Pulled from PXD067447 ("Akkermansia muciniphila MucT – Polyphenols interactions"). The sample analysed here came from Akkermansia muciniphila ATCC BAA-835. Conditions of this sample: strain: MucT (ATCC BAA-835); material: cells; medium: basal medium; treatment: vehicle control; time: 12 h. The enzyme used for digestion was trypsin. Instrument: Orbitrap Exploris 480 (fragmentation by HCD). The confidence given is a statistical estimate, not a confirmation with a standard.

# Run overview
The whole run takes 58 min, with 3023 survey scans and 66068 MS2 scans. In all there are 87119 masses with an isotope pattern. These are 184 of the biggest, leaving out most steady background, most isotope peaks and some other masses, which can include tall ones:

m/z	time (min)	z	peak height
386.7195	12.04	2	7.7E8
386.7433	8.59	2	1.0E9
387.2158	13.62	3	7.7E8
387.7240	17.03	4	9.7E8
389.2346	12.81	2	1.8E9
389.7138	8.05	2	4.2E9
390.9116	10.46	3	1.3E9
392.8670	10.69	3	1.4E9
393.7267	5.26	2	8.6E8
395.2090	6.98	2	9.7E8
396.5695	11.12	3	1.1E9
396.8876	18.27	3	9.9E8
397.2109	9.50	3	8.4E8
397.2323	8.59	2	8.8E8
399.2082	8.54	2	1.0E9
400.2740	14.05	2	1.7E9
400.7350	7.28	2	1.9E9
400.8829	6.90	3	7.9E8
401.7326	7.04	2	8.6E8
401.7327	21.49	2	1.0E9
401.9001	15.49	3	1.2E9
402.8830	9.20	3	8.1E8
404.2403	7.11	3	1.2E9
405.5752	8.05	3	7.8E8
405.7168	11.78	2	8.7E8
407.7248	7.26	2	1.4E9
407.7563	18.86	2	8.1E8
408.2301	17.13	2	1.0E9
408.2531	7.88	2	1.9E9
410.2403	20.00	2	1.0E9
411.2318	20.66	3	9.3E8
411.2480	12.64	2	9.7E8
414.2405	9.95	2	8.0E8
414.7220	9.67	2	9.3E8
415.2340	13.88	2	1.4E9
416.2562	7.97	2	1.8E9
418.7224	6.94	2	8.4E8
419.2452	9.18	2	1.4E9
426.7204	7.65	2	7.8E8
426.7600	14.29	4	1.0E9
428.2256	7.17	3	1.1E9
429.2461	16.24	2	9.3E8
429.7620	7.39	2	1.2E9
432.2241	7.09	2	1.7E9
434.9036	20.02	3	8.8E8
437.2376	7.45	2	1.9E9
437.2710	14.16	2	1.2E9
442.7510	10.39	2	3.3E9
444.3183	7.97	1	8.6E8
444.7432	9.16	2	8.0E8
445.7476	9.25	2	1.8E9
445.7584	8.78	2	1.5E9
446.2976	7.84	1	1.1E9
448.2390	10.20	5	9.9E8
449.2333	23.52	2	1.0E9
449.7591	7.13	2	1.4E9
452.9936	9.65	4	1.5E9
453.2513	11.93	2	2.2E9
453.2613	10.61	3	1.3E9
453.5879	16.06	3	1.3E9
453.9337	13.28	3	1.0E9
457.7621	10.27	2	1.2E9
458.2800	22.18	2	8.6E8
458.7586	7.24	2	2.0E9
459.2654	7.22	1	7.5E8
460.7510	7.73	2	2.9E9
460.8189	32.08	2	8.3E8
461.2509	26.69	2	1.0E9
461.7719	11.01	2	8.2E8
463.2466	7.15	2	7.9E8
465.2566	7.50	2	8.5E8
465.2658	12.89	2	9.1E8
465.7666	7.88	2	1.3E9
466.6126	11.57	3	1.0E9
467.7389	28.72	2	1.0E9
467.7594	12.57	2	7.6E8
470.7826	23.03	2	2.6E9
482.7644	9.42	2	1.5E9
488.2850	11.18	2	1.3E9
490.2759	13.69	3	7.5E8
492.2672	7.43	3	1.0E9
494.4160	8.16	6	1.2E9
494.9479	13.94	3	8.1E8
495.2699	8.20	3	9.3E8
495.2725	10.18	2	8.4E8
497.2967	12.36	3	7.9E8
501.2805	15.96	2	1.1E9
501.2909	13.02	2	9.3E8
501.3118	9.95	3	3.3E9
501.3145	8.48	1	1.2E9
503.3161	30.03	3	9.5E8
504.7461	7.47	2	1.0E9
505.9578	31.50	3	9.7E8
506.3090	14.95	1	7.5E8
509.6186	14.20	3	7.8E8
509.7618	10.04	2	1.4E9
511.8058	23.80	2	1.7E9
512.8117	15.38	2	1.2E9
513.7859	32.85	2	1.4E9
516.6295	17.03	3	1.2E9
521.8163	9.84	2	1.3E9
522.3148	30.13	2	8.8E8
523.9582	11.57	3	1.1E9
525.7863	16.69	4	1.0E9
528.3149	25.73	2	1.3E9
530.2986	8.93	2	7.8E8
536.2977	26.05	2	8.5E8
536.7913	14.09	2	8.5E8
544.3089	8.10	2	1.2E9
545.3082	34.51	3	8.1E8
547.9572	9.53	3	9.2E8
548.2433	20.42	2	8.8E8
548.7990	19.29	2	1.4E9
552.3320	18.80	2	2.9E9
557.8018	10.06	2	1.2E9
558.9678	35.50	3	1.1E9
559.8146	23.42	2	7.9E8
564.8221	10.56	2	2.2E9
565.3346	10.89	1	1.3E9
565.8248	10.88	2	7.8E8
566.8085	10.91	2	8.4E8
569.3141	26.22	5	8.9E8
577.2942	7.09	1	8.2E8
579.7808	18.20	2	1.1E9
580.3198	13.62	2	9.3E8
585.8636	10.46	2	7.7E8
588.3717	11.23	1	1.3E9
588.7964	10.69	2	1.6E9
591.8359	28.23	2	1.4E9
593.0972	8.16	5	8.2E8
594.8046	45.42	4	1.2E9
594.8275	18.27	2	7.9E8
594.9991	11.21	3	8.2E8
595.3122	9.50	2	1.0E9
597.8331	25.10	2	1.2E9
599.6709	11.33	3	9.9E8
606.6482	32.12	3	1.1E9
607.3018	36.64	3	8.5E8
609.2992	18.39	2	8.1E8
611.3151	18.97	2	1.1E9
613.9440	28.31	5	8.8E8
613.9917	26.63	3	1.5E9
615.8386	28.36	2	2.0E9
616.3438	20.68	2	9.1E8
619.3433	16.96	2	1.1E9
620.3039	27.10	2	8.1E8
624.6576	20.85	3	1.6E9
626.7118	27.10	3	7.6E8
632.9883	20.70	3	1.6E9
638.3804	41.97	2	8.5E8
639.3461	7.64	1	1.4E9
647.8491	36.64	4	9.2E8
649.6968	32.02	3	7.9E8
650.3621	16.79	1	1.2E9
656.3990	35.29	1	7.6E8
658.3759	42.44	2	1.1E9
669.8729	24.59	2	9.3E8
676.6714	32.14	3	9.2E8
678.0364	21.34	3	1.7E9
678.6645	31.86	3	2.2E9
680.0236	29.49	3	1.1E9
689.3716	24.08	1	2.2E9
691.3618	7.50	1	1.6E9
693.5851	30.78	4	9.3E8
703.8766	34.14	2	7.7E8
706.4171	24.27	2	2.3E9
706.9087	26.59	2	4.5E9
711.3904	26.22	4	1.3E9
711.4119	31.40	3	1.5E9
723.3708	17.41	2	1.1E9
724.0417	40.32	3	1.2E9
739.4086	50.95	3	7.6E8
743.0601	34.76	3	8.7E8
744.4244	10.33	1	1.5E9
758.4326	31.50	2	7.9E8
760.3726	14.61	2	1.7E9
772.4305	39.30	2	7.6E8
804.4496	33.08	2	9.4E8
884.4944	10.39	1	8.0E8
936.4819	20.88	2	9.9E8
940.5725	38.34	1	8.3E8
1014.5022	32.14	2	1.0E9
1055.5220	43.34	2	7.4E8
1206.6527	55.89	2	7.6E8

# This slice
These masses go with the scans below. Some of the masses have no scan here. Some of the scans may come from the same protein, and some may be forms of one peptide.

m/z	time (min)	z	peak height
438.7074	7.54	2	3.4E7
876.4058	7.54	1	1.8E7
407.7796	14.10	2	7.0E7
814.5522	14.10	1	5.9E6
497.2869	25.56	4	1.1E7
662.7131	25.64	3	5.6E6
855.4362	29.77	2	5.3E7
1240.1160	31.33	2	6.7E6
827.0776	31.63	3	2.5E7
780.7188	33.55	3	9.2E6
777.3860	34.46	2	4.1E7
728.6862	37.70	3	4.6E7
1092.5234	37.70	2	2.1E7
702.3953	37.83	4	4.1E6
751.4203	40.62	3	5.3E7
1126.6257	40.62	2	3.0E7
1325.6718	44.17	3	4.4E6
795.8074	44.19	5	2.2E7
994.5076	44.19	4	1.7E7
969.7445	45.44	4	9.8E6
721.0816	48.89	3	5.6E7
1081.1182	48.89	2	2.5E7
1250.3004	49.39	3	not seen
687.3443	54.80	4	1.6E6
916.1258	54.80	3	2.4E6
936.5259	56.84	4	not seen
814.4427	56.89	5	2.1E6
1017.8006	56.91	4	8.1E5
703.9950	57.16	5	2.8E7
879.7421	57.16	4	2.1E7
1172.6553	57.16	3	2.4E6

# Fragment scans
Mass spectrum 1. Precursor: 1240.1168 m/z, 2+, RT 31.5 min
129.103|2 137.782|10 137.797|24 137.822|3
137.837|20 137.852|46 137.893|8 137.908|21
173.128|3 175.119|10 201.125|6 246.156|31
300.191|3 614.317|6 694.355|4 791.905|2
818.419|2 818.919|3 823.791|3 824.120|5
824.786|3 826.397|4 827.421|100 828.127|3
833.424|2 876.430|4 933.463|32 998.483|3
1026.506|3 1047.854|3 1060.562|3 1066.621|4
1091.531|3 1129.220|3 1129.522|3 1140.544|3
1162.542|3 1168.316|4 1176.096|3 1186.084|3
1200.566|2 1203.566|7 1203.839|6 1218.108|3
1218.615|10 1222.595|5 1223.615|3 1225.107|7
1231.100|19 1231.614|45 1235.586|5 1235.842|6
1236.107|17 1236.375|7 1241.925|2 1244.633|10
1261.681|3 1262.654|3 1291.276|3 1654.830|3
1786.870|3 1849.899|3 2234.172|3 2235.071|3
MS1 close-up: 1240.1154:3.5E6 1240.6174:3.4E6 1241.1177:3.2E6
Shortlist:
1. SLVQGEPDASSFPSGGLRATFEAR	90%
Protein: Glutamine synthetase catalytic region (Amuc_1258, B2URJ8)
Peaks accounted for:
mz,ion
173.128,a2+
175.119,y1+
201.125,b2+
246.156,y2+
300.191,b3+
614.317,b6+
694.355,y6+
791.905,y15++
818.419,y16-H2O++
818.919,y16-NH3++
826.397,b8+
827.421,y16++
833.424,y7-NH3+
876.430,y17-NH3++
933.463,y18++
1026.506,y20++
1060.562,y10-NH3+
1200.566,b12-H2O+
1231.100,parent-H2O++
1231.614,parent-NH3++
1244.633,y12-NH3+
1261.681,y12+

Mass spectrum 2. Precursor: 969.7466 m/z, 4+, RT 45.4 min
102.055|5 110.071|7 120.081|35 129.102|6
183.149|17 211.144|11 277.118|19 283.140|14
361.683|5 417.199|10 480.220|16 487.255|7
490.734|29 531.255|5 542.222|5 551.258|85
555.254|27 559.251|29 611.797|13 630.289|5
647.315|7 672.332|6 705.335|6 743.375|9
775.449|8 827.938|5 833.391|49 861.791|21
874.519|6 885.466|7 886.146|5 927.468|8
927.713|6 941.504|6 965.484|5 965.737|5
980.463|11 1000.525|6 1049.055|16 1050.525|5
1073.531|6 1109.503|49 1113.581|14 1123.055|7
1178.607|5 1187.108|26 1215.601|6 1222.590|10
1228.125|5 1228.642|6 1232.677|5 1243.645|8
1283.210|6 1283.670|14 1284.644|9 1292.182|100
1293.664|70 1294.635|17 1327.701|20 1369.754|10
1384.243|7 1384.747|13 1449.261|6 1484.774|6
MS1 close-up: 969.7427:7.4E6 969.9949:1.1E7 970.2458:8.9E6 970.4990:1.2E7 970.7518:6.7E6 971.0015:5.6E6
Shortlist:
1. HNEVAPGQFEIAPIFESQNLAVDHNMLVMEVLRK	99%
Protein: Glutamine synthetase catalytic region (Amuc_1258, B2URJ8)
Peaks accounted for:
mz,ion
102.055,immonium E
110.071,immonium H
120.081,immonium F
129.102,y1-H2O+
183.149,PI-CO internal
211.144,PI internal
277.118,FE internal
283.140,PGQ internal
417.199,b8++
480.220,b4+
487.255,PIFE internal
490.734,b9++
551.258,b5+
555.254,b10++
559.251,PGQFE internal
611.797,b11++
647.315,b12++
672.332,PGQFEI internal
705.335,b7+
743.375,b14-H2O++
775.449,y6+
827.938,y14++
833.391,b8+
861.791,y22+++
874.519,y7+
885.466,y23+++
941.504,y16++
965.484,parent-NH3++++
965.737,parent-NH3++++ iso1
980.463,b9+
1049.055,y18++
1109.503,b10+
1113.581,y19++
1178.607,y20-NH3++
1187.108,y20++
1222.590,b11+
1232.677,y10+
1243.645,y21++
1283.670,y22-NH3++
1292.182,y22++
1327.701,y23++
1369.754,y11+
1384.243,y24++
1384.747,y24++ iso1
1484.774,y12+

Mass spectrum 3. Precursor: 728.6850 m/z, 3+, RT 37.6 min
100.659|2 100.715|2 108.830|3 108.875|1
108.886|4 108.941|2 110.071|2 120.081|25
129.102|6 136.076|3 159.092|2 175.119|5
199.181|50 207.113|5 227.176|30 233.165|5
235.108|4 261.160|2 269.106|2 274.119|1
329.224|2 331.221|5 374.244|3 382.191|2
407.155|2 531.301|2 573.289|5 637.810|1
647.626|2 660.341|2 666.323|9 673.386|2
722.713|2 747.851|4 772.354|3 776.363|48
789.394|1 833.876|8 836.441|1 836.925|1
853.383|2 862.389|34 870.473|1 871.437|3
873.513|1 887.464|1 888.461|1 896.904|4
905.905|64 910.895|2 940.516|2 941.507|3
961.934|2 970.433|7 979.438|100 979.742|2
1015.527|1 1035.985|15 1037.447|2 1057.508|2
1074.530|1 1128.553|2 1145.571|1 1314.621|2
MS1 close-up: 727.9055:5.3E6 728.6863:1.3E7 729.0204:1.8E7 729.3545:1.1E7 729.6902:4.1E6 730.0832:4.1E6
Shortlist:
1. ILFSGDGYGEAWVEEAERR	99%
Protein: Glutamine synthetase catalytic region (Amuc_1258, B2URJ8)
Peaks accounted for:
mz,ion
120.081,immonium F
136.076,immonium Y
159.092,immonium W
175.119,y1+
199.181,a2+
207.113,FS-CO internal
227.176,b2+
233.165,LF-CO internal
235.108,FS internal
261.160,LF internal
331.221,y2+
374.244,b3+
407.155,FSGD internal
531.301,y4+
573.289,y9++
637.810,y10++
660.341,y5+
666.323,y11++
747.851,y12++
772.354,y6-NH3+
776.363,y13++
789.394,y6+
833.876,y14++
853.383,y15-H2O++
862.389,y15++
871.437,y7-NH3+
888.461,y7+
896.904,y16-H2O++
905.905,y16++
970.433,y17-H2O++
979.438,y17++
1035.985,y18++
1057.508,y8-NH3+
1074.530,y8+
1128.553,y9-NH3+
1145.571,y9+
1314.621,y11-NH3+

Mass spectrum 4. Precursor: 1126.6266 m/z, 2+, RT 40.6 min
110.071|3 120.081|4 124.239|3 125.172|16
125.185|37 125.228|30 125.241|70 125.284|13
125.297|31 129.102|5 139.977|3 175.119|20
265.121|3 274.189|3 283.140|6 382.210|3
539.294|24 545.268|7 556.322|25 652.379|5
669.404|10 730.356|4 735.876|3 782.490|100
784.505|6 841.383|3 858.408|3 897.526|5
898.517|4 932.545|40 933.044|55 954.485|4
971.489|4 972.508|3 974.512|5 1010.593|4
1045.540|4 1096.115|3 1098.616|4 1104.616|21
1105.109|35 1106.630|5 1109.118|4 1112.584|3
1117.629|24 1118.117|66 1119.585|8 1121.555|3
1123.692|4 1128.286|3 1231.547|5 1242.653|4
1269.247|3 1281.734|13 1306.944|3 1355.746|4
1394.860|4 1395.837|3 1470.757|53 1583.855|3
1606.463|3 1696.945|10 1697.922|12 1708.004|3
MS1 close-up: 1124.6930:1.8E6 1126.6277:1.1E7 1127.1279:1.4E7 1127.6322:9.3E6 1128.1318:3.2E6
Shortlist:
1. ATTDRANQIGTLLDILPGQVR	99%
Protein: Glutamine synthetase catalytic region (Amuc_1258, B2URJ8)
Peaks accounted for:
mz,ion
175.119,y1+
274.189,y2+
283.140,PGQ internal
382.210,PGQV internal
539.294,y5-NH3+
545.268,b5+
556.322,y5+
652.379,y6-NH3+
669.404,y6+
730.356,b7+
735.876,b14++
782.490,y7+
841.383,b8-NH3+
858.408,b8+
897.526,y8+
932.545,y17++
933.044,y17++ iso1
971.489,b9+
1010.593,y9+
1117.629,parent-H2O++
1118.117,parent-NH3++
1123.692,y10+
1242.653,b12+
1281.734,y12+
1355.746,b13+
1394.860,y13+
1470.757,b14+
1583.855,b15+
1696.945,b16+
1708.004,y16+

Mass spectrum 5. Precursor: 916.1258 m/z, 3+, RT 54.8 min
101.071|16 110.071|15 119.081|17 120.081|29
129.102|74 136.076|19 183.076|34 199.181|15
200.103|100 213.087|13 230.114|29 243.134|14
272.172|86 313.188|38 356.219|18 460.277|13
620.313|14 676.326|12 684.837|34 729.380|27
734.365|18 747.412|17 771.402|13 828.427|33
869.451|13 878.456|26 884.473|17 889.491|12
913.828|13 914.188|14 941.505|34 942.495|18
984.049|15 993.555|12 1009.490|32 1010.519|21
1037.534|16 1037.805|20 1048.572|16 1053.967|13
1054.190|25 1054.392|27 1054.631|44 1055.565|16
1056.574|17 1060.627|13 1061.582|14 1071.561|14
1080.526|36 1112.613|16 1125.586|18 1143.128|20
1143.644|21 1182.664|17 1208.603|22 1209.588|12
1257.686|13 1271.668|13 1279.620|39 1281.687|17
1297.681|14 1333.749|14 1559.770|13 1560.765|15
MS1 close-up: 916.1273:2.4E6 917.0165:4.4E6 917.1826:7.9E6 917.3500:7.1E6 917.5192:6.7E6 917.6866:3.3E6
Shortlist:
1. KDEKLDPDIANEVAQAMMTWALEK	90%
Protein: Glutamine synthetase catalytic region (Amuc_1258, B2URJ8)
Peaks accounted for:
mz,ion
101.071,immonium Q
129.102,y1-H2O+
460.277,y4+
620.313,b11++
676.326,b12-NH3++
684.837,b12++
729.380,b6+
734.365,b13++
747.412,y6+
869.451,b16++
878.456,y7+
1009.490,y8+
1037.534,b9-NH3+
1080.526,y9+
1125.586,b10+
1208.603,y10+
1279.620,y11+

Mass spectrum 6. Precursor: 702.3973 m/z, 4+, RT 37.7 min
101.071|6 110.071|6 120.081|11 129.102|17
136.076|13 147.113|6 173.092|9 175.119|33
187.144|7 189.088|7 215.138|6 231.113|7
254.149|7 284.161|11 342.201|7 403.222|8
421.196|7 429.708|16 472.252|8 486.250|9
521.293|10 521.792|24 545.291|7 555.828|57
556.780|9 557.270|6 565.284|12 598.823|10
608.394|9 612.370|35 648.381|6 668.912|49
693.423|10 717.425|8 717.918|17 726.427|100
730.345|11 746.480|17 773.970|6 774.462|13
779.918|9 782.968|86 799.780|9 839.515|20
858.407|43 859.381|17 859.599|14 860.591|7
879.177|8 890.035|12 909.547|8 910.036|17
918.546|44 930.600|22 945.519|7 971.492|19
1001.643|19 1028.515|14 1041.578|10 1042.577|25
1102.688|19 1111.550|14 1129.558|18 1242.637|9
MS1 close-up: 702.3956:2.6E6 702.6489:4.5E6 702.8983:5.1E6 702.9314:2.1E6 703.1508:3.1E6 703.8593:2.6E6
Against scan 4, this peptide measures about 554.32 Da heavier. The peaks in common include that scan's b7+, b8+, b9+, b12+ and y1+.
Shortlist:
1. ATTDRANQIGTLLDILPGQVRELRR	99%
Protein: Glutamine synthetase catalytic region (Amuc_1258, B2URJ8)
Peaks accounted for:
mz,ion
101.071,immonium Q
173.092,b2+
175.119,y1+
187.144,TL-CO internal
215.138,TL internal
342.201,LLD internal
421.196,b8-NH3++
429.708,b8++
486.250,b9++
555.828,y9++
565.284,b11++
612.370,y10++
668.912,y11++
717.425,y12-H2O++
717.918,y12-NH3++
726.427,y12++
730.345,b7+
773.970,y13-H2O++
774.462,y13-NH3++
782.968,y13++
839.515,y14++
858.407,b8+
890.035,y15++
909.547,y16-H2O++
910.036,y16-NH3++
918.546,y16++
971.492,b9+
1028.515,b10+
1111.550,b11-H2O+
1129.558,b11+
1242.637,b12+
Probable co-eluting peptide: TSLTAAITSVLAKK [z=2] - y1+ 147.113, b2+ 189.088, b4+ 403.222, b6+ 545.291, y7+ 746.480, y9+ 930.600, y11+ 1102.688

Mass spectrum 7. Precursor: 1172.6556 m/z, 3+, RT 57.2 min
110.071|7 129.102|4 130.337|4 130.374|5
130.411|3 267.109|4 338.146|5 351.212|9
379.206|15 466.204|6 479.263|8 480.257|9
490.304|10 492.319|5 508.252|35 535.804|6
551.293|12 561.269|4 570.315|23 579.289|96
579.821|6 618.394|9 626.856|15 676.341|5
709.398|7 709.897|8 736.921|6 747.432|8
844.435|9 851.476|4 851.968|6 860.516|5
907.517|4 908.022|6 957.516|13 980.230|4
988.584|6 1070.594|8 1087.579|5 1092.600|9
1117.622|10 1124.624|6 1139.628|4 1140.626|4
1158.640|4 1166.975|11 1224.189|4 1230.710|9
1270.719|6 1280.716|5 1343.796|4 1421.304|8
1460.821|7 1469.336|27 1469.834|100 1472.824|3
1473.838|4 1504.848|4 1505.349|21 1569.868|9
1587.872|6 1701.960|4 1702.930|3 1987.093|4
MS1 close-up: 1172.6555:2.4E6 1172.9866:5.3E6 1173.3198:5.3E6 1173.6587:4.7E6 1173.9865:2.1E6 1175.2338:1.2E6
Shortlist:
1. LGAHEAPPAIISIFLGDLLDEIIEQIEKGGTKK	99%
Protein: Glutamine synthetase catalytic region (Amuc_1258, B2URJ8)
Peaks accounted for:
mz,ion
110.071,immonium H
129.102,y1-H2O+
267.109,HE internal
338.146,AHE internal
351.212,a4+
379.206,b4+
479.263,b10++
480.257,a5+
490.304,y5+
492.319,PPAII internal
508.252,b5+
535.804,b11++
551.293,a6+
561.269,b6-H2O+
570.315,b12-H2O++
579.289,b6+
618.394,y6+
626.856,b13-H2O++
676.341,b7+
709.398,b14++
709.897,b14++ iso1
736.921,y13++
747.432,y7+
844.435,b9+
851.968,b17++
860.516,y8+
907.517,y16++
908.022,y16++ iso1
957.516,b10+
988.584,y9+
1070.594,b11+
1117.622,y10+
1139.628,b12-H2O+
1140.626,b12-H2O+ iso1
1166.975,parent-NH3+++
1230.710,y11+
1270.719,b13+
1343.796,y12+
1460.821,y27-NH3++
1469.336,y27++
1472.824,y13+
1473.838,y13+ iso1
1504.848,y28++
1569.868,b16-H2O+
1587.872,b16+
1701.960,y32++
1702.930,b17+

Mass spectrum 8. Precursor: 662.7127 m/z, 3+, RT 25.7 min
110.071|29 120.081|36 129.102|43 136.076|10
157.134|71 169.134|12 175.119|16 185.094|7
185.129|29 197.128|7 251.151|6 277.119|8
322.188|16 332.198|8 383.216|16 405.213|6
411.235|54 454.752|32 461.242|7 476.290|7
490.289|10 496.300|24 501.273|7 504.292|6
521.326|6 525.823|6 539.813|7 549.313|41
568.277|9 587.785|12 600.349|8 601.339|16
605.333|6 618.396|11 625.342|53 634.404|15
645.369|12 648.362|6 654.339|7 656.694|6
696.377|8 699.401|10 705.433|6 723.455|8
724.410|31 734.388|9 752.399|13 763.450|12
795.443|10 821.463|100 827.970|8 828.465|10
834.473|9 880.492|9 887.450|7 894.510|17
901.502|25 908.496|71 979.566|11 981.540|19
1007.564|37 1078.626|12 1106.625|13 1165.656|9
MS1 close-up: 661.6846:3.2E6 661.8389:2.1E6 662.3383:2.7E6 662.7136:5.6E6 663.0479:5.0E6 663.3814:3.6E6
Shortlist:
1. ALFEKYKVVSPVELHAR	99%
Protein: Glutamine synthetase catalytic region (Amuc_1258, B2URJ8)
Peaks accounted for:
mz,ion
110.071,immonium H
120.081,immonium F
136.076,immonium Y
157.134,a2+
169.134,PV-CO internal
175.119,y1+
185.094,SP internal
185.129,b2+
197.128,PV internal
251.151,LH internal
277.119,FE internal
322.188,LHA internal
332.198,b3+
383.216,y3+
405.213,FEK internal
411.235,y7++
454.752,y8++
461.242,b4+
490.289,b8++
496.300,y4+
539.813,b9++
568.277,FEKY internal
601.339,y15+++
625.342,y5+
699.401,y12++
724.410,y6+
734.388,b6-H2O+
752.399,b6+
763.450,y13++
821.463,y7+
827.970,y14++
828.465,y14++ iso1
880.492,b7+
901.502,y15++
908.496,y8+
979.566,b8+
1007.564,y9+
1078.626,b9+
1106.625,y10+
1165.656,b10+

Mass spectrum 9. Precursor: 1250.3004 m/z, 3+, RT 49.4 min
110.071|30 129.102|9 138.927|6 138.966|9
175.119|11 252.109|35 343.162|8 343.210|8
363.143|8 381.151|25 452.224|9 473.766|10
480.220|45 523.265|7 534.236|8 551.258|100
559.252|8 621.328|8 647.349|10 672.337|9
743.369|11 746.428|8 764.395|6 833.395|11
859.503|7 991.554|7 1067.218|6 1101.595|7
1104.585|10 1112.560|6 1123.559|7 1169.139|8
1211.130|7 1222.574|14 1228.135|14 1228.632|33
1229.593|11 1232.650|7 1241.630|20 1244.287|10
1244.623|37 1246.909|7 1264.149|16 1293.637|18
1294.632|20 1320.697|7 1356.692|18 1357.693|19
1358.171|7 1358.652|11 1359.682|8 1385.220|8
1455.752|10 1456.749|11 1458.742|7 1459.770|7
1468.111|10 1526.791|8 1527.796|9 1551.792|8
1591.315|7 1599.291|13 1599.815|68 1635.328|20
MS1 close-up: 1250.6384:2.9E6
Shortlist:
1. HNEVAPGQFEIAPIFESQN[+0.9840]LAVDHNMLVMEVLR	45%
2. HNEVAPGQFEIAPIFESQ[+0.9840]NLAVDHNMLVMEVLR	40%
3. other	15%
Too few site-determining ions to place the modification firmly.
Protein: Glutamine synthetase catalytic region (Amuc_1258, B2URJ8)
Fragments explained for the first candidate:
mz,ion
110.071,immonium H
175.119,y1+
252.109,b2+
343.162,NEV internal
363.143,b3-H2O+
381.151,b3+
452.224,a4+
480.220,b4+
523.265,a5+
534.236,b5-NH3+
551.258,b5+
559.252,PGQFE internal
621.328,y10++
647.349,y5+
672.337,PGQFEI internal
743.369,b14-H2O++
746.428,y6+
833.395,b8+
859.503,y7+
1104.585,y9+
1123.559,y19++
1222.574,b11+
1228.632,y21++
1241.630,y10+
1244.287,parent-H2O+++
1244.623,parent-NH3+++
1264.149,y22++
1293.637,b12+
1294.632,b12+ iso1
1320.697,y23++
1356.692,y11+
1357.693,y11+ iso1
1385.220,y24++
1455.752,y12+
1456.749,y12+ iso1
1458.742,y25++
1526.791,y13+
1527.796,y13+ iso1
1591.315,y28-NH3++
1599.815,y28++
1635.328,y29++

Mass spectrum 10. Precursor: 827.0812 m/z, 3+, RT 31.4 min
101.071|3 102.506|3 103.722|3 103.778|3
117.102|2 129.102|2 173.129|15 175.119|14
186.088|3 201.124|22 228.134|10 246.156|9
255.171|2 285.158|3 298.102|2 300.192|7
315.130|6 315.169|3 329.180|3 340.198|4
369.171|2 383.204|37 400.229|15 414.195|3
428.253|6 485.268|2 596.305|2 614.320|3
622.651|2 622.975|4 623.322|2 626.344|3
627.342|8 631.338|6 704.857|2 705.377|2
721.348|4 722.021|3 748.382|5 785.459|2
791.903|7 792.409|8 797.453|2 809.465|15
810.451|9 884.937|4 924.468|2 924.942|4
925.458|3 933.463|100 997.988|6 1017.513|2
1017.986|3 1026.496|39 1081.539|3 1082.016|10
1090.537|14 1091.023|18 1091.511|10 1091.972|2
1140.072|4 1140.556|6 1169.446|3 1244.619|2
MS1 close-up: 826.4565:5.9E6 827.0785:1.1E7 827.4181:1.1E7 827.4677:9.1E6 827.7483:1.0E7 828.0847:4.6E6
Same neutral mass as scan 1, at another charge and at about the same time. Recurring here: scan 1's b2+, b3+, b6+, y1+, y2+, y15++, y18++ and y20++.
Shortlist:
1. SLVQGEPDASSFPSGGLRATFEAR	99%
Protein: Glutamine synthetase catalytic region (Amuc_1258, B2URJ8)
Peaks accounted for:
mz,ion
101.071,immonium Q
173.129,a2+
175.119,y1+
186.088,QG internal
201.124,b2+
228.134,VQ internal
246.156,y2+
285.158,VQG internal
300.192,b3+
315.130,QGE internal
315.169,SGGL internal
428.253,b4+
485.268,b5+
596.305,b6-H2O+
614.320,b6+
623.322,y5+
631.338,y12++
748.382,y14++
791.903,y15++
792.409,y15++ iso1
884.937,y17++
924.468,y18-H2O++
924.942,y18-NH3++
933.463,y18++
997.988,y19++
1017.986,y20-NH3++
1026.496,y20++
1082.016,y21-NH3++
1090.537,y21++
1140.072,y22++
1244.619,y12-NH3+

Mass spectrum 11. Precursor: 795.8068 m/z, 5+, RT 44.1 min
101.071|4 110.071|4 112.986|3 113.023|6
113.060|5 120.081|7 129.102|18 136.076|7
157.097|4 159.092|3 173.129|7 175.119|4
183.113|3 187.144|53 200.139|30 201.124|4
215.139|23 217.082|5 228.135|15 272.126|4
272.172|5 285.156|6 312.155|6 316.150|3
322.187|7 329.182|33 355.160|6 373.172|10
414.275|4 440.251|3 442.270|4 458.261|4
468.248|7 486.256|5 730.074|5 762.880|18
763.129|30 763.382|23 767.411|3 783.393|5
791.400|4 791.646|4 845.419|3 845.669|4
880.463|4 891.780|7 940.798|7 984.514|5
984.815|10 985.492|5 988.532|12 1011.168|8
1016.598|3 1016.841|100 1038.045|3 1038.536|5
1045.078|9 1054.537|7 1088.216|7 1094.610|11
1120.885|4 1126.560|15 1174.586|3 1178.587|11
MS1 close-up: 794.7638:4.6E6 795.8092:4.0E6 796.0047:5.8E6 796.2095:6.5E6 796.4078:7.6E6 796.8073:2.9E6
Shortlist:
1. TINIGVDTLPMFPLDASDRNRTSPFAFTGNKFEFR	90%
Protein: Glutamine synthetase catalytic region (Amuc_1258, B2URJ8)
Peaks accounted for:
mz,ion
120.081,immonium F
129.102,GV-CO internal
157.097,GV internal
175.119,y1+
187.144,a2+
200.139,IN-CO internal
215.139,b2+
217.082,DT internal
228.135,IN internal
272.126,GVD internal
285.156,NIG internal
312.155,b3-NH3+
316.150,VDT internal
322.187,y2+
329.182,b3+
373.172,GVDT internal
414.275,a4+
442.270,b4+
783.393,y20+++
891.780,y23+++
940.798,y24+++
1016.841,y26+++
1038.045,y17++
1054.537,y27+++
1088.216,y28+++
1126.560,b31+++
1174.586,y20++
1178.587,y31+++

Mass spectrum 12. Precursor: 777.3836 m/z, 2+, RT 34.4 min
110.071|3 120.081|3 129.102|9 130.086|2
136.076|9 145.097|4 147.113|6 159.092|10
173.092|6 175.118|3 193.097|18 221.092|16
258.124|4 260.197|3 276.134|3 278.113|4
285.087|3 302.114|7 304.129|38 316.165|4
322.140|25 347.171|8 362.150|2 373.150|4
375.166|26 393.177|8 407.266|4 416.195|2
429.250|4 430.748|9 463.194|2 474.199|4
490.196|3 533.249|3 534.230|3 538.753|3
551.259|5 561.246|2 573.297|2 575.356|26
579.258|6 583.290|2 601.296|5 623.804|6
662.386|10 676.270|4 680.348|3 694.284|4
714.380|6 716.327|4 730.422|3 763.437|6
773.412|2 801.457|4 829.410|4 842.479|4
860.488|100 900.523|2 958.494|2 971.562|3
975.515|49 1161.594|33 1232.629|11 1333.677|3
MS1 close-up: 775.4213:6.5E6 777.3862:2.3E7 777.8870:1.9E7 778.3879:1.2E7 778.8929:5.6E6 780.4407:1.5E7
Shortlist:
1. GYTAWDPTSPAFIK	99%
Protein: Glutamine synthetase catalytic region (Amuc_1258, B2URJ8)
Peaks accounted for:
mz,ion
120.081,immonium F
129.102,y1-H2O+
130.086,y1-NH3+
136.076,immonium Y
145.097,TA-CO internal
147.113,y1+
159.092,immonium W
173.092,TA internal
193.097,a2+
221.092,b2+
258.124,AW internal
260.197,y2+
302.114,WD internal
304.129,b3-H2O+
316.165,PAF internal
322.140,b3+
373.150,AWD internal
375.166,b4-H2O+
393.177,b4+
407.266,y3+
429.250,PAFI internal
430.748,y8++
474.199,TAWD internal
551.259,a5+
561.246,b5-H2O+
575.356,y5+
579.258,b5+
601.296,PTSPAF internal
662.386,y6+
676.270,b6-H2O+
694.284,b6+
763.437,y7+
842.479,y8-H2O+
860.488,y8+
958.494,y9-NH3+
975.515,y9+
1161.594,y10+
1232.629,y11+
1333.677,y12+
Probable co-eluting peptide: AVISVHCHNDLGLAVANSLAAVR [z=3] - y1+ 175.118, y7+ 730.422, y8+ 801.457, y9+ 900.523, y10+ 971.562

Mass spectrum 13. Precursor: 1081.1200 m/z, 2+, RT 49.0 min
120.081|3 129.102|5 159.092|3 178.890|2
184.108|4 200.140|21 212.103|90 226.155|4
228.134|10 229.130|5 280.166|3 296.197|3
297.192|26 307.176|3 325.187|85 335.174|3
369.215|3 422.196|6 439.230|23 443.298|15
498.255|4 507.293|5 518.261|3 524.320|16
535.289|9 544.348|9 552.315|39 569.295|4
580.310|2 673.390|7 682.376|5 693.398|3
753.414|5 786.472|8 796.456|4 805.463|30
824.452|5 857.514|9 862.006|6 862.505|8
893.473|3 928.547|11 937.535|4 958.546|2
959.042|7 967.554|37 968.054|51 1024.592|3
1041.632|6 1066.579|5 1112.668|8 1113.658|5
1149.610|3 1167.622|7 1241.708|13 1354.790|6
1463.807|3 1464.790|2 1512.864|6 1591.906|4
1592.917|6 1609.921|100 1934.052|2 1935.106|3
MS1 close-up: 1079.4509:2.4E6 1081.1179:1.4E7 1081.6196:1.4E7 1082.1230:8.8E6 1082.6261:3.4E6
Shortlist:
1. NLPNIPGTIEALAALETPKAK	99%
Protein: Glutamine synthetase catalytic region (Amuc_1258, B2URJ8)
Peaks accounted for:
mz,ion
129.102,y1-H2O+
184.108,PN-CO internal
200.140,a2+
212.103,PN internal
226.155,PK internal
228.134,b2+
297.192,a3+
307.176,b3-H2O+
325.187,b3+
369.215,IPGT internal
439.230,b4+
443.298,y4+
498.255,PGTIE internal
524.320,a5+
535.289,b5-NH3+
544.348,y5+
552.315,b5+
569.295,PGTIEA internal
580.310,PNIPGT internal
673.390,y6+
786.472,y7+
796.456,y16-H2O++
805.463,y16++
857.514,y8+
862.006,y17++
862.505,y17++ iso1
928.547,y9+
958.546,y19-H2O++
959.042,y19-NH3++
967.554,y19++
968.054,y19++ iso1
1041.632,y10+
1112.668,y11+
1241.708,y12+
1354.790,y13+
1512.864,y15+
1591.906,y16-H2O+
1592.917,y16-H2O+ iso1
1609.921,y16+

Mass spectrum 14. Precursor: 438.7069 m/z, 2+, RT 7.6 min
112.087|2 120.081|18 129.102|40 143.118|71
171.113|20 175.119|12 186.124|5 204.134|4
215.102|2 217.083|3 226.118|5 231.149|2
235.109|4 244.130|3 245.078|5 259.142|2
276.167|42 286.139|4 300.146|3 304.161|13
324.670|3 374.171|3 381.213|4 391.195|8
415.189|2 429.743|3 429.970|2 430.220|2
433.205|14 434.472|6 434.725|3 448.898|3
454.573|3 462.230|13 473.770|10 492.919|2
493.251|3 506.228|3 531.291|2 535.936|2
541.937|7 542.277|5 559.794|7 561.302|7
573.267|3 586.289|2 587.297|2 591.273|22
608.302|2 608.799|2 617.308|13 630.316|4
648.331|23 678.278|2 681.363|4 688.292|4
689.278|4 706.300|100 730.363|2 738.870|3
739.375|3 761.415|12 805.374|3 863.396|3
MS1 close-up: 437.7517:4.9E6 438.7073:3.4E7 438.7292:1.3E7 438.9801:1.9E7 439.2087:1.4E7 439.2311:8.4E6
Shortlist:
1. AVDEADTR	99%
Protein: Glutamine synthetase catalytic region (Amuc_1258, B2URJ8)
Peaks accounted for:
mz,ion
112.087,immonium R-NH3
143.118,a2+
171.113,b2+
175.119,y1+
215.102,VD internal
217.083,DT internal
245.078,DE internal
259.142,y2-NH3+
276.167,y2+
286.139,b3+
374.171,y3-NH3+
391.195,y3+
462.230,y4+
573.267,y5-H2O+
591.273,y5+
688.292,y6-H2O+
689.278,y6-NH3+
706.300,y6+
805.374,y7+

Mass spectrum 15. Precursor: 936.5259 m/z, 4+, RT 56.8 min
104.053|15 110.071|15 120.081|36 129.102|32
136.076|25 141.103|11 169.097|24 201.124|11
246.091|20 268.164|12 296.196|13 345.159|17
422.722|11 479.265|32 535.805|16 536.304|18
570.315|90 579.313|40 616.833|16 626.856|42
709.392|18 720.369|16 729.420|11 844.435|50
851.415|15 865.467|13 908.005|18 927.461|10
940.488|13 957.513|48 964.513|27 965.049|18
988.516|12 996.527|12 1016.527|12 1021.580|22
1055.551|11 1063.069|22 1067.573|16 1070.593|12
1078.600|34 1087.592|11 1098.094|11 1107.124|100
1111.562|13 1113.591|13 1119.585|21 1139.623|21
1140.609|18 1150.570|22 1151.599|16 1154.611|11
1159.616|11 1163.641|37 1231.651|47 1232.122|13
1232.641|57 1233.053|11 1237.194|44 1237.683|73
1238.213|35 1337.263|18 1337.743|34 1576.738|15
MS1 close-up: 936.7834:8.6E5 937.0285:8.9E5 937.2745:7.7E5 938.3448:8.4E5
Against scan 7, the neutral mass is about 227.13 Da heavier. Recurring here: that scan's b9+, b10+, b10++, b11+, b11++ and b14++.
Shortlist:
1. LGAHEAPPAIISIFLGDLLDEIIEQIEKGGTKKAR	90%
Protein: Glutamine synthetase catalytic region (Amuc_1258, B2URJ8)
Peaks accounted for:
mz,ion
110.071,immonium H
120.081,immonium F
141.103,AP-CO internal
169.097,AP internal
201.124,IS internal
422.722,b9++
479.265,b10++
535.805,b11++
536.304,b11++ iso1
570.315,b12-H2O++
579.313,b12++
626.856,b13-H2O++
709.392,b14++
729.420,y13++
844.435,b9+
908.005,y16++
957.513,b10+
965.049,b19++
1070.593,b11+
1078.600,y19++
1098.094,y20-H2O++
1107.124,y20++
1139.623,b12-H2O+
1163.641,y21++
1237.194,y22++
1337.263,y24++

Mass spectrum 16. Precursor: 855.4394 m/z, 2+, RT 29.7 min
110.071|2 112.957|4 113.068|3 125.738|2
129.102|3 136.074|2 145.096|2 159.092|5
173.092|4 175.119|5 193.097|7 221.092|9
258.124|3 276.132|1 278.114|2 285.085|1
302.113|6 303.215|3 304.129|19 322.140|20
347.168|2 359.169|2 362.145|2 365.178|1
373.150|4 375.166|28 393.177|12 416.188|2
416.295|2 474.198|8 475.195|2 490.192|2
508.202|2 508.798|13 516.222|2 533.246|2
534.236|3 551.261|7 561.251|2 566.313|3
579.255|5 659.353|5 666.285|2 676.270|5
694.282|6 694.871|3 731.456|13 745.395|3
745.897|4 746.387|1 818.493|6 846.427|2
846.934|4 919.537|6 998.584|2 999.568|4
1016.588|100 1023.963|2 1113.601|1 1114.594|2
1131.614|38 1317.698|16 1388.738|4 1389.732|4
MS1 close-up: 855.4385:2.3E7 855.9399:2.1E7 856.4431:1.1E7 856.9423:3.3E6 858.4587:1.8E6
Compared with scan 12, this peptide measures about 156.11 Da heavier. Shared peaks include scan 12's b2+, b3+, b4+, b5+ and b6+. Moved by the same mass, divided by the ion's charge: that scan's y5+ to 731.456 (y6+ here), y6+ to 818.493 (y7+ here), y7+ to 919.537 (y8+ here), y8+ to 1016.588 (y9+ here), y8++ to 508.798 (y9++ here).
Shortlist:
1. GYTAWDPTSPAFIKR	99%
Protein: Glutamine synthetase catalytic region (Amuc_1258, B2URJ8)
Peaks accounted for:
mz,ion
136.074,immonium Y
145.096,TA-CO internal
159.092,immonium W
173.092,TA internal
175.119,y1+
193.097,a2+
221.092,b2+
258.124,AW internal
302.113,WD internal
303.215,y2+
304.129,b3-H2O+
322.140,b3+
359.169,TAW internal
373.150,AWD internal
375.166,b4-H2O+
393.177,b4+
416.295,y3+
474.198,TAWD internal
508.798,y9++
551.261,a5+
561.251,b5-H2O+
566.313,y10++
579.255,b5+
659.353,y11++
666.285,a6+
676.270,b6-H2O+
694.282,b6+
694.871,y12++
731.456,y6+
745.395,y13++
745.897,y13++ iso1
818.493,y7+
846.427,parent-H2O++
846.934,parent-H2O++ iso1
919.537,y8+
998.584,y9-H2O+
999.568,y9-NH3+
1016.588,y9+
1113.601,y10-H2O+
1114.594,y10-NH3+
1131.614,y10+
1317.698,y11+
1388.738,y12+
1389.732,y12+ iso1

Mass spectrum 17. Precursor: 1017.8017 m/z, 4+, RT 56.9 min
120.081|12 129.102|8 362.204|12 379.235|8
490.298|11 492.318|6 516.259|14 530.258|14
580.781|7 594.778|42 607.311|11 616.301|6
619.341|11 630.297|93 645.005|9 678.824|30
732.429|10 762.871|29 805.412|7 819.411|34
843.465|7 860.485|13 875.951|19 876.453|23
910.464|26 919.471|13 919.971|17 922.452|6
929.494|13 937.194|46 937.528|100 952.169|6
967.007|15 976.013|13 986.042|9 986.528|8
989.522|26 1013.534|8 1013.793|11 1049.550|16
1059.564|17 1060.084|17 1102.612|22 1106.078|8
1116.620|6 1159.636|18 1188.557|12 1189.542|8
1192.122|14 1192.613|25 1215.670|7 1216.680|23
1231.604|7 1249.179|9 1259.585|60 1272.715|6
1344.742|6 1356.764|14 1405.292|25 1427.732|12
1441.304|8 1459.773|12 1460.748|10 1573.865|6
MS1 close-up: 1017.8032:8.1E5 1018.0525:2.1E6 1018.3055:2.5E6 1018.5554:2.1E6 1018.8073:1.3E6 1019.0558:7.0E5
Shortlist:
1. SGNEHRLGAHEAPPAIISIFLGDLLDEIIEQIEKGGTK	90%
Protein: Glutamine synthetase catalytic region (Amuc_1258, B2URJ8)
Peaks accounted for:
mz,ion
120.081,immonium F
129.102,y1-H2O+
362.204,y4+
379.235,PPAI internal
490.298,y5+
492.318,PPAII internal
530.258,b10++
594.778,b11++
619.341,y6+
630.297,b12++
678.824,b13++
732.429,y7+
762.871,b15++
819.411,b16++
843.465,y15++
860.485,y8+
875.951,b17++
876.453,b17++ iso1
910.464,b18-H2O++
919.471,b18++
919.971,b18++ iso1
922.452,b9+
929.494,y17++
937.194,y26+++
937.528,y26+++ iso1
967.007,b19-H2O++
976.013,b19++
986.042,y18++
989.522,y9+
1013.534,parent-NH3++++
1013.793,parent-NH3++++ iso1
1049.550,b20++
1059.564,y19++
1102.612,y10+
1106.078,b21++
1159.636,y21++
1188.557,b11+
1192.122,b23++
1192.613,b23++ iso1
1259.585,b12+
1272.715,y23++
1344.742,y12+
1356.764,y25++
1405.292,y26++
1459.773,y13+
1573.865,y29++

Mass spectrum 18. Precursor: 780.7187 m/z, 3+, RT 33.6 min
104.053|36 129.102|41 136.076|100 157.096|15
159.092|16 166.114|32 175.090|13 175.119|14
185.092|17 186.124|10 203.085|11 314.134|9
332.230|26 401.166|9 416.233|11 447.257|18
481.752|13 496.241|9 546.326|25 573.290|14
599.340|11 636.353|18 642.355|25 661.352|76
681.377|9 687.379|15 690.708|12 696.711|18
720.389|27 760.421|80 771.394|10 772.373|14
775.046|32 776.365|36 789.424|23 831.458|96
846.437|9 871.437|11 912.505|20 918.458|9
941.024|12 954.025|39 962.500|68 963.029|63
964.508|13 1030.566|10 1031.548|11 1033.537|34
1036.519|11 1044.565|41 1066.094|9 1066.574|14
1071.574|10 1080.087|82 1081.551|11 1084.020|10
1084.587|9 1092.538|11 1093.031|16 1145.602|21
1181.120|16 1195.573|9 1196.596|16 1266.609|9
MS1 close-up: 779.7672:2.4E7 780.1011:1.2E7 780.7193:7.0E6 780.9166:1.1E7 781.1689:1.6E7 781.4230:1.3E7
Compared with scan 3, this peptide measures about 156.10 Da heavier. Recurring here: that scan's y1+, y9++ and y13++.
Shortlist:
1. RILFSGDGYGEAWVEEAERR	90%
Protein: Glutamine synthetase catalytic region (Amuc_1258, B2URJ8)
Peaks accounted for:
mz,ion
136.076,immonium Y
159.092,immonium W
166.114,y2++
175.119,y1+
573.290,y9++
775.046,parent-NH3+++
776.365,y13++
789.424,b7+
846.437,b8+
1195.573,b11+
1266.609,b12+
Probable co-eluting peptide: SPESLKEFLKNRPSPLTYAMAVDVDGKK [z=4] - b2+ 185.092, b3+ 314.134, y3+ 332.230, b4+ 401.166, y4+ 447.257, y5+ 546.326, y6+ 661.352, y7+ 760.421, y8+ 831.458, b8+ 918.458, y9+ 962.500, y10+ 1033.537, y11+ 1196.596

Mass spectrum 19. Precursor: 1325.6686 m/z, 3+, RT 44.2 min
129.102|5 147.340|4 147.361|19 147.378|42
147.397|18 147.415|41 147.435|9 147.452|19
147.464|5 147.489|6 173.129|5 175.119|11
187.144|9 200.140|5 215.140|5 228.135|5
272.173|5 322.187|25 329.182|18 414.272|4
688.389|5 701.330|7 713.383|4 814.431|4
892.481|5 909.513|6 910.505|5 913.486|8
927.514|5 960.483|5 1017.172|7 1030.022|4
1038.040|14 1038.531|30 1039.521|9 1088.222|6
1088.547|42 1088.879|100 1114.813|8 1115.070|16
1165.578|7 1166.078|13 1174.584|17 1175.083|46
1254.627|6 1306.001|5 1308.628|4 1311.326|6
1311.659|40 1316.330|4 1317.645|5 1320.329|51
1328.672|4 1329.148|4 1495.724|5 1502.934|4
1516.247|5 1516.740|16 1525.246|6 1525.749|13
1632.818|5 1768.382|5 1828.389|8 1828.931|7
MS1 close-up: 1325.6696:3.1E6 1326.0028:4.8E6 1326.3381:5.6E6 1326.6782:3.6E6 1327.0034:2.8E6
The same neutral mass as scan 11, in a different charge state and at about the same time. The peaks in common include scan 11's b2+, b3+, y1+, y2+, y17++ and y20++.
Shortlist:
1. TINIGVDTLPMFPLDASDRNRTSPFAFTGNKFEFR	90%
Protein: Glutamine synthetase catalytic region (Amuc_1258, B2URJ8)
Peaks accounted for:
mz,ion
175.119,y1+
187.144,a2+
215.140,b2+
322.187,y2+
329.182,b3+
713.383,b7+
814.431,b8+
909.513,b9-H2O+
927.514,b9+
1038.040,y17++
1165.578,y20-H2O++
1166.078,y20-NH3++
1174.584,y20++
1175.083,y20++ iso1

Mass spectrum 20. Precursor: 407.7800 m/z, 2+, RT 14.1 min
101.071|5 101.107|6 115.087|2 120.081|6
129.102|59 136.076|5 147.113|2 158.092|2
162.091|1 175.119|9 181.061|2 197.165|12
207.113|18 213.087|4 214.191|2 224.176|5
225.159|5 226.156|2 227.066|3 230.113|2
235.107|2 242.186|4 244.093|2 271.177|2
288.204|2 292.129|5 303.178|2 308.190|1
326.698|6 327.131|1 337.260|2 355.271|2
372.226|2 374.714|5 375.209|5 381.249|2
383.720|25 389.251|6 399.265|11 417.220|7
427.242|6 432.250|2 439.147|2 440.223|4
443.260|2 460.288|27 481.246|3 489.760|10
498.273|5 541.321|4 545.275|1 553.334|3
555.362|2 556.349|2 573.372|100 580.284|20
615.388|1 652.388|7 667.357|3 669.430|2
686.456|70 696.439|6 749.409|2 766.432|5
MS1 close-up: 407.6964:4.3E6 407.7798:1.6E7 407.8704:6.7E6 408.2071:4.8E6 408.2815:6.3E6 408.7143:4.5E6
Shortlist:
1. KLLATIR	99%
Protein: Glutamine synthetase catalytic region (Amuc_1258, B2URJ8)
Peaks accounted for:
mz,ion
101.107,a1+
158.092,y1-NH3+
175.119,y1+
214.191,a2+
224.176,b2-H2O+
225.159,b2-NH3+
242.186,b2+
271.177,y2-NH3+
288.204,y2+
337.260,b3-H2O+
355.271,b3+
372.226,y3-NH3+
389.251,y3+
399.265,parent-NH3++
443.260,y4-NH3+
460.288,y4+
555.362,y5-H2O+
556.349,y5-NH3+
573.372,y5+
669.430,y6-NH3+
686.456,y6+

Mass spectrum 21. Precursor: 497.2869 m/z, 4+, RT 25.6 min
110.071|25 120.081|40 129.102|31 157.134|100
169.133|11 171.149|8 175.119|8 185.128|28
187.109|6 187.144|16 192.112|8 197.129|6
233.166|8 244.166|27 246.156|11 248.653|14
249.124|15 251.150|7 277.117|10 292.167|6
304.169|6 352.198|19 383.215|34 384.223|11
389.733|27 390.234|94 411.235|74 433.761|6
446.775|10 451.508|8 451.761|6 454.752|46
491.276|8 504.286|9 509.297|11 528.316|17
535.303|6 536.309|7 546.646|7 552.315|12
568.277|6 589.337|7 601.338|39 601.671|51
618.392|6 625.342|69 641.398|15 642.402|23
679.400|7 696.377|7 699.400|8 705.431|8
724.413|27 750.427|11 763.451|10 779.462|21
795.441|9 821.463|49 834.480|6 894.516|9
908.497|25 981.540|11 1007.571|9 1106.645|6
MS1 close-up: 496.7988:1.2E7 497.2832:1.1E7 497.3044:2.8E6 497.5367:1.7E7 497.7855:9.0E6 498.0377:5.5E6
The same neutral mass as scan 8, at another charge and at about the same time. The peaks in common include that scan's y7+, y7++, y8+, y8++, y9+, y12++, y13++ and y15+++.
Shortlist:
1. ALFEKYKVVSPVELHAR	99%
Protein: Glutamine synthetase catalytic region (Amuc_1258, B2URJ8)
Peaks accounted for:
mz,ion
110.071,immonium H
120.081,immonium F
157.134,a2+
169.133,PV-CO internal
175.119,y1+
185.128,b2+
187.109,VS internal
192.112,y3++
197.129,PV internal
246.156,y2+
248.653,y4++
249.124,FE-CO internal
251.150,LH internal
277.117,FE internal
292.167,KY internal
304.169,y5-H2O++
383.215,y3+
411.235,y7++
454.752,y8++
504.286,y9++
509.297,y13+++
535.303,b14+++
552.315,y14+++
568.277,FEKY internal
589.337,b5+
601.338,y15+++
601.671,y15+++ iso1
625.342,y5+
699.400,y12++
724.413,y6+
763.451,y13++
821.463,y7+
908.497,y8+
1007.571,y9+

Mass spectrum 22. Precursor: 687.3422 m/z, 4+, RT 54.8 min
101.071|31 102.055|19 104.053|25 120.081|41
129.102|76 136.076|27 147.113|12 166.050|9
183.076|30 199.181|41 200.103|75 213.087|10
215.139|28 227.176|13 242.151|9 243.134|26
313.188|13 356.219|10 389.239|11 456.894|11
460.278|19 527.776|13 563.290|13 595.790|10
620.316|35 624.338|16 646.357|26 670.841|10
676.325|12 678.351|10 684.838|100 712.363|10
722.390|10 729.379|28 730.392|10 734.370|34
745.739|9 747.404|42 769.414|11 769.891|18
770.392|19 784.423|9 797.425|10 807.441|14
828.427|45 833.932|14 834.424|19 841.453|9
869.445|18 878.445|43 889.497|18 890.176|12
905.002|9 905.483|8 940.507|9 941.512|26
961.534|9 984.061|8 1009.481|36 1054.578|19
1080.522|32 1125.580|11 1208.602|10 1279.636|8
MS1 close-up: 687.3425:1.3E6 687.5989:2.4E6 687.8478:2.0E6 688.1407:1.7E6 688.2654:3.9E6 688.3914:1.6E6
Same neutral mass as scan 5, at another charge and at about the same time. Shared peaks include that scan's b12++, b13++, b16++, y4+, y6+, y7+, y8+ and y9+.
Shortlist:
1. KDEKLDPDIANEVAQAMMTWALEK	99%
Protein: Glutamine synthetase catalytic region (Amuc_1258, B2URJ8)
Peaks accounted for:
mz,ion
101.071,immonium Q
102.055,immonium E
104.053,immonium M
129.102,y1-H2O+
147.113,y1+
200.103,AQ internal
213.087,DP internal
215.139,LE-CO internal
243.134,LE internal
389.239,y3+
456.894,b12+++
460.278,y4+
527.776,b9++
563.290,b10++
595.790,y10-H2O++
620.316,b11++
646.357,y5+
676.325,b12-NH3++
684.838,b12++
729.379,b6+
734.370,b13++
747.404,y6+
769.891,b14++
770.392,b14++ iso1
869.445,b16++
878.445,y7+
1009.481,y8+
1080.522,y9+
1125.580,b10+

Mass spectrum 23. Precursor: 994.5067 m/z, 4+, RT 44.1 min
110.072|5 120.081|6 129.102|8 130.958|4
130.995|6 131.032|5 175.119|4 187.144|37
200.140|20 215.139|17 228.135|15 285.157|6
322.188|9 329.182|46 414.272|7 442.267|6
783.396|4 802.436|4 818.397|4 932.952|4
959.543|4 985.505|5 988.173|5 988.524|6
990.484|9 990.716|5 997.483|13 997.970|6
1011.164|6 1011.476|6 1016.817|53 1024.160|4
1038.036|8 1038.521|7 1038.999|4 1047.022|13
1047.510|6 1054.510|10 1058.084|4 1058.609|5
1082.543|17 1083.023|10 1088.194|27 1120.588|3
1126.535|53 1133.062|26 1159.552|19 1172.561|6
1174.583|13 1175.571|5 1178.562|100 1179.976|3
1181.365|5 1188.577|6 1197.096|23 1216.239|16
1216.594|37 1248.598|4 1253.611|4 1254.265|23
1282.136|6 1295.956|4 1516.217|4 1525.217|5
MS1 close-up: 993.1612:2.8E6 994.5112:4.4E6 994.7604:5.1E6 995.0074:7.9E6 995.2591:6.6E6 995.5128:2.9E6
Same neutral mass as scan 11, at another charge and at about the same time. The peaks in common include that scan's b4+, y1+, y2+, y17++, y20++, y20+++, y28+++ and y31+++.
Shortlist:
1. TINIGVDTLPMFPLDASDRNRTSPFAFTGNKFEFR	90%
Protein: Glutamine synthetase catalytic region (Amuc_1258, B2URJ8)
Peaks accounted for:
mz,ion
120.081,immonium F
175.119,y1+
187.144,a2+
215.139,b2+
322.188,y2+
329.182,b3+
442.267,b4+
783.396,y20+++
1016.817,y26+++
1038.036,y17++
1054.510,y27+++
1088.194,y28+++
1126.535,y29+++
1159.552,y30+++
1174.583,y20++
1175.571,b32+++
1178.562,y31+++
1216.239,y32+++
1216.594,y10+
1254.265,y33+++
1516.217,y26-NH3++

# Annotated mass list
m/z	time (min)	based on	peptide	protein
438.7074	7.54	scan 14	AVDEADTR	Glutamine synthetase catalytic region (B2URJ8)
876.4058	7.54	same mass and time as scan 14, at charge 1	AVDEADTR	Glutamine synthetase catalytic region (B2URJ8)
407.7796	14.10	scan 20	KLLATIR	Glutamine synthetase catalytic region (B2URJ8)
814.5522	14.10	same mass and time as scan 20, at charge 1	KLLATIR	Glutamine synthetase catalytic region (B2URJ8)
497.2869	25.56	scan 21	ALFEKYKVVSPVELHAR	Glutamine synthetase catalytic region (B2URJ8)
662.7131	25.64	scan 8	ALFEKYKVVSPVELHAR	Glutamine synthetase catalytic region (B2URJ8)
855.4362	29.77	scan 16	GYTAWDPTSPAFIKR	Glutamine synthetase catalytic region (B2URJ8)
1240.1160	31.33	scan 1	SLVQGEPDASSFPSGGLRATFEAR	Glutamine synthetase catalytic region (B2URJ8)
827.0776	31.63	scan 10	SLVQGEPDASSFPSGGLRATFEAR	Glutamine synthetase catalytic region (B2URJ8)
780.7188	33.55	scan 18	RILFSGDGYGEAWVEEAERR	Glutamine synthetase catalytic region (B2URJ8)
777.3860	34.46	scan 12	GYTAWDPTSPAFIK	Glutamine synthetase catalytic region (B2URJ8)
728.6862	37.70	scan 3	ILFSGDGYGEAWVEEAERR	Glutamine synthetase catalytic region (B2URJ8)
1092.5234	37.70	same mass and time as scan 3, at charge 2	ILFSGDGYGEAWVEEAERR	Glutamine synthetase catalytic region (B2URJ8)
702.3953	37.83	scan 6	ATTDRANQIGTLLDILPGQVRELRR	Glutamine synthetase catalytic region (B2URJ8)
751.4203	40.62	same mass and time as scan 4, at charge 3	ATTDRANQIGTLLDILPGQVR	Glutamine synthetase catalytic region (B2URJ8)
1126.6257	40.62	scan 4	ATTDRANQIGTLLDILPGQVR	Glutamine synthetase catalytic region (B2URJ8)
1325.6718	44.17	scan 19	TINIGVDTLPMFPLDASDRNRTSPFAFTGNKFEFR	Glutamine synthetase catalytic region (B2URJ8)
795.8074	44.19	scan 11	TINIGVDTLPMFPLDASDRNRTSPFAFTGNKFEFR	Glutamine synthetase catalytic region (B2URJ8)
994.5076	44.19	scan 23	TINIGVDTLPMFPLDASDRNRTSPFAFTGNKFEFR	Glutamine synthetase catalytic region (B2URJ8)
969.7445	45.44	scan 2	HNEVAPGQFEIAPIFESQNLAVDHNMLVMEVLRK	Glutamine synthetase catalytic region (B2URJ8)
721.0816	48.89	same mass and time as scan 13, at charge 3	NLPNIPGTIEALAALETPKAK	Glutamine synthetase catalytic region (B2URJ8)
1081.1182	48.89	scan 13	NLPNIPGTIEALAALETPKAK	Glutamine synthetase catalytic region (B2URJ8)
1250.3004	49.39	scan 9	HNEVAPGQFEIAPIFESQN[+0.9840]LAVDHNMLVMEVLR (site uncertain)	Glutamine synthetase catalytic region (B2URJ8)
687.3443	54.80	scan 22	KDEKLDPDIANEVAQAMMTWALEK	Glutamine synthetase catalytic region (B2URJ8)
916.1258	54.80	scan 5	KDEKLDPDIANEVAQAMMTWALEK	Glutamine synthetase catalytic region (B2URJ8)
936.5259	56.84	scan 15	LGAHEAPPAIISIFLGDLLDEIIEQIEKGGTKKAR	Glutamine synthetase catalytic region (B2URJ8)
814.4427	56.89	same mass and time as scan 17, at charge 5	SGNEHRLGAHEAPPAIISIFLGDLLDEIIEQIEKGGTK	Glutamine synthetase catalytic region (B2URJ8)
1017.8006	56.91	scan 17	SGNEHRLGAHEAPPAIISIFLGDLLDEIIEQIEKGGTK	Glutamine synthetase catalytic region (B2URJ8)
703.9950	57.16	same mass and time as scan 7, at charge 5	LGAHEAPPAIISIFLGDLLDEIIEQIEKGGTKK	Glutamine synthetase catalytic region (B2URJ8)
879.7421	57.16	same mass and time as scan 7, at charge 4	LGAHEAPPAIISIFLGDLLDEIIEQIEKGGTKK	Glutamine synthetase catalytic region (B2URJ8)
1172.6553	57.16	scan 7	LGAHEAPPAIISIFLGDLLDEIIEQIEKGGTKK	Glutamine synthetase catalytic region (B2URJ8)

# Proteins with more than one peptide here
- Scans 1, 2, 3, 4, 5, 6, 7, 8, 9, 10, 11, 12, 13, 14, 15, 16, 17, 18, 19, 20, 21, 22 and 23: 18 peptides of Glutamine synthetase catalytic region (Amuc_1258, B2URJ8). These scans cover residues 41-71, 111-149, 278-311, 387-427, 431-465, 522-579 and 635-667 of its 703 residues.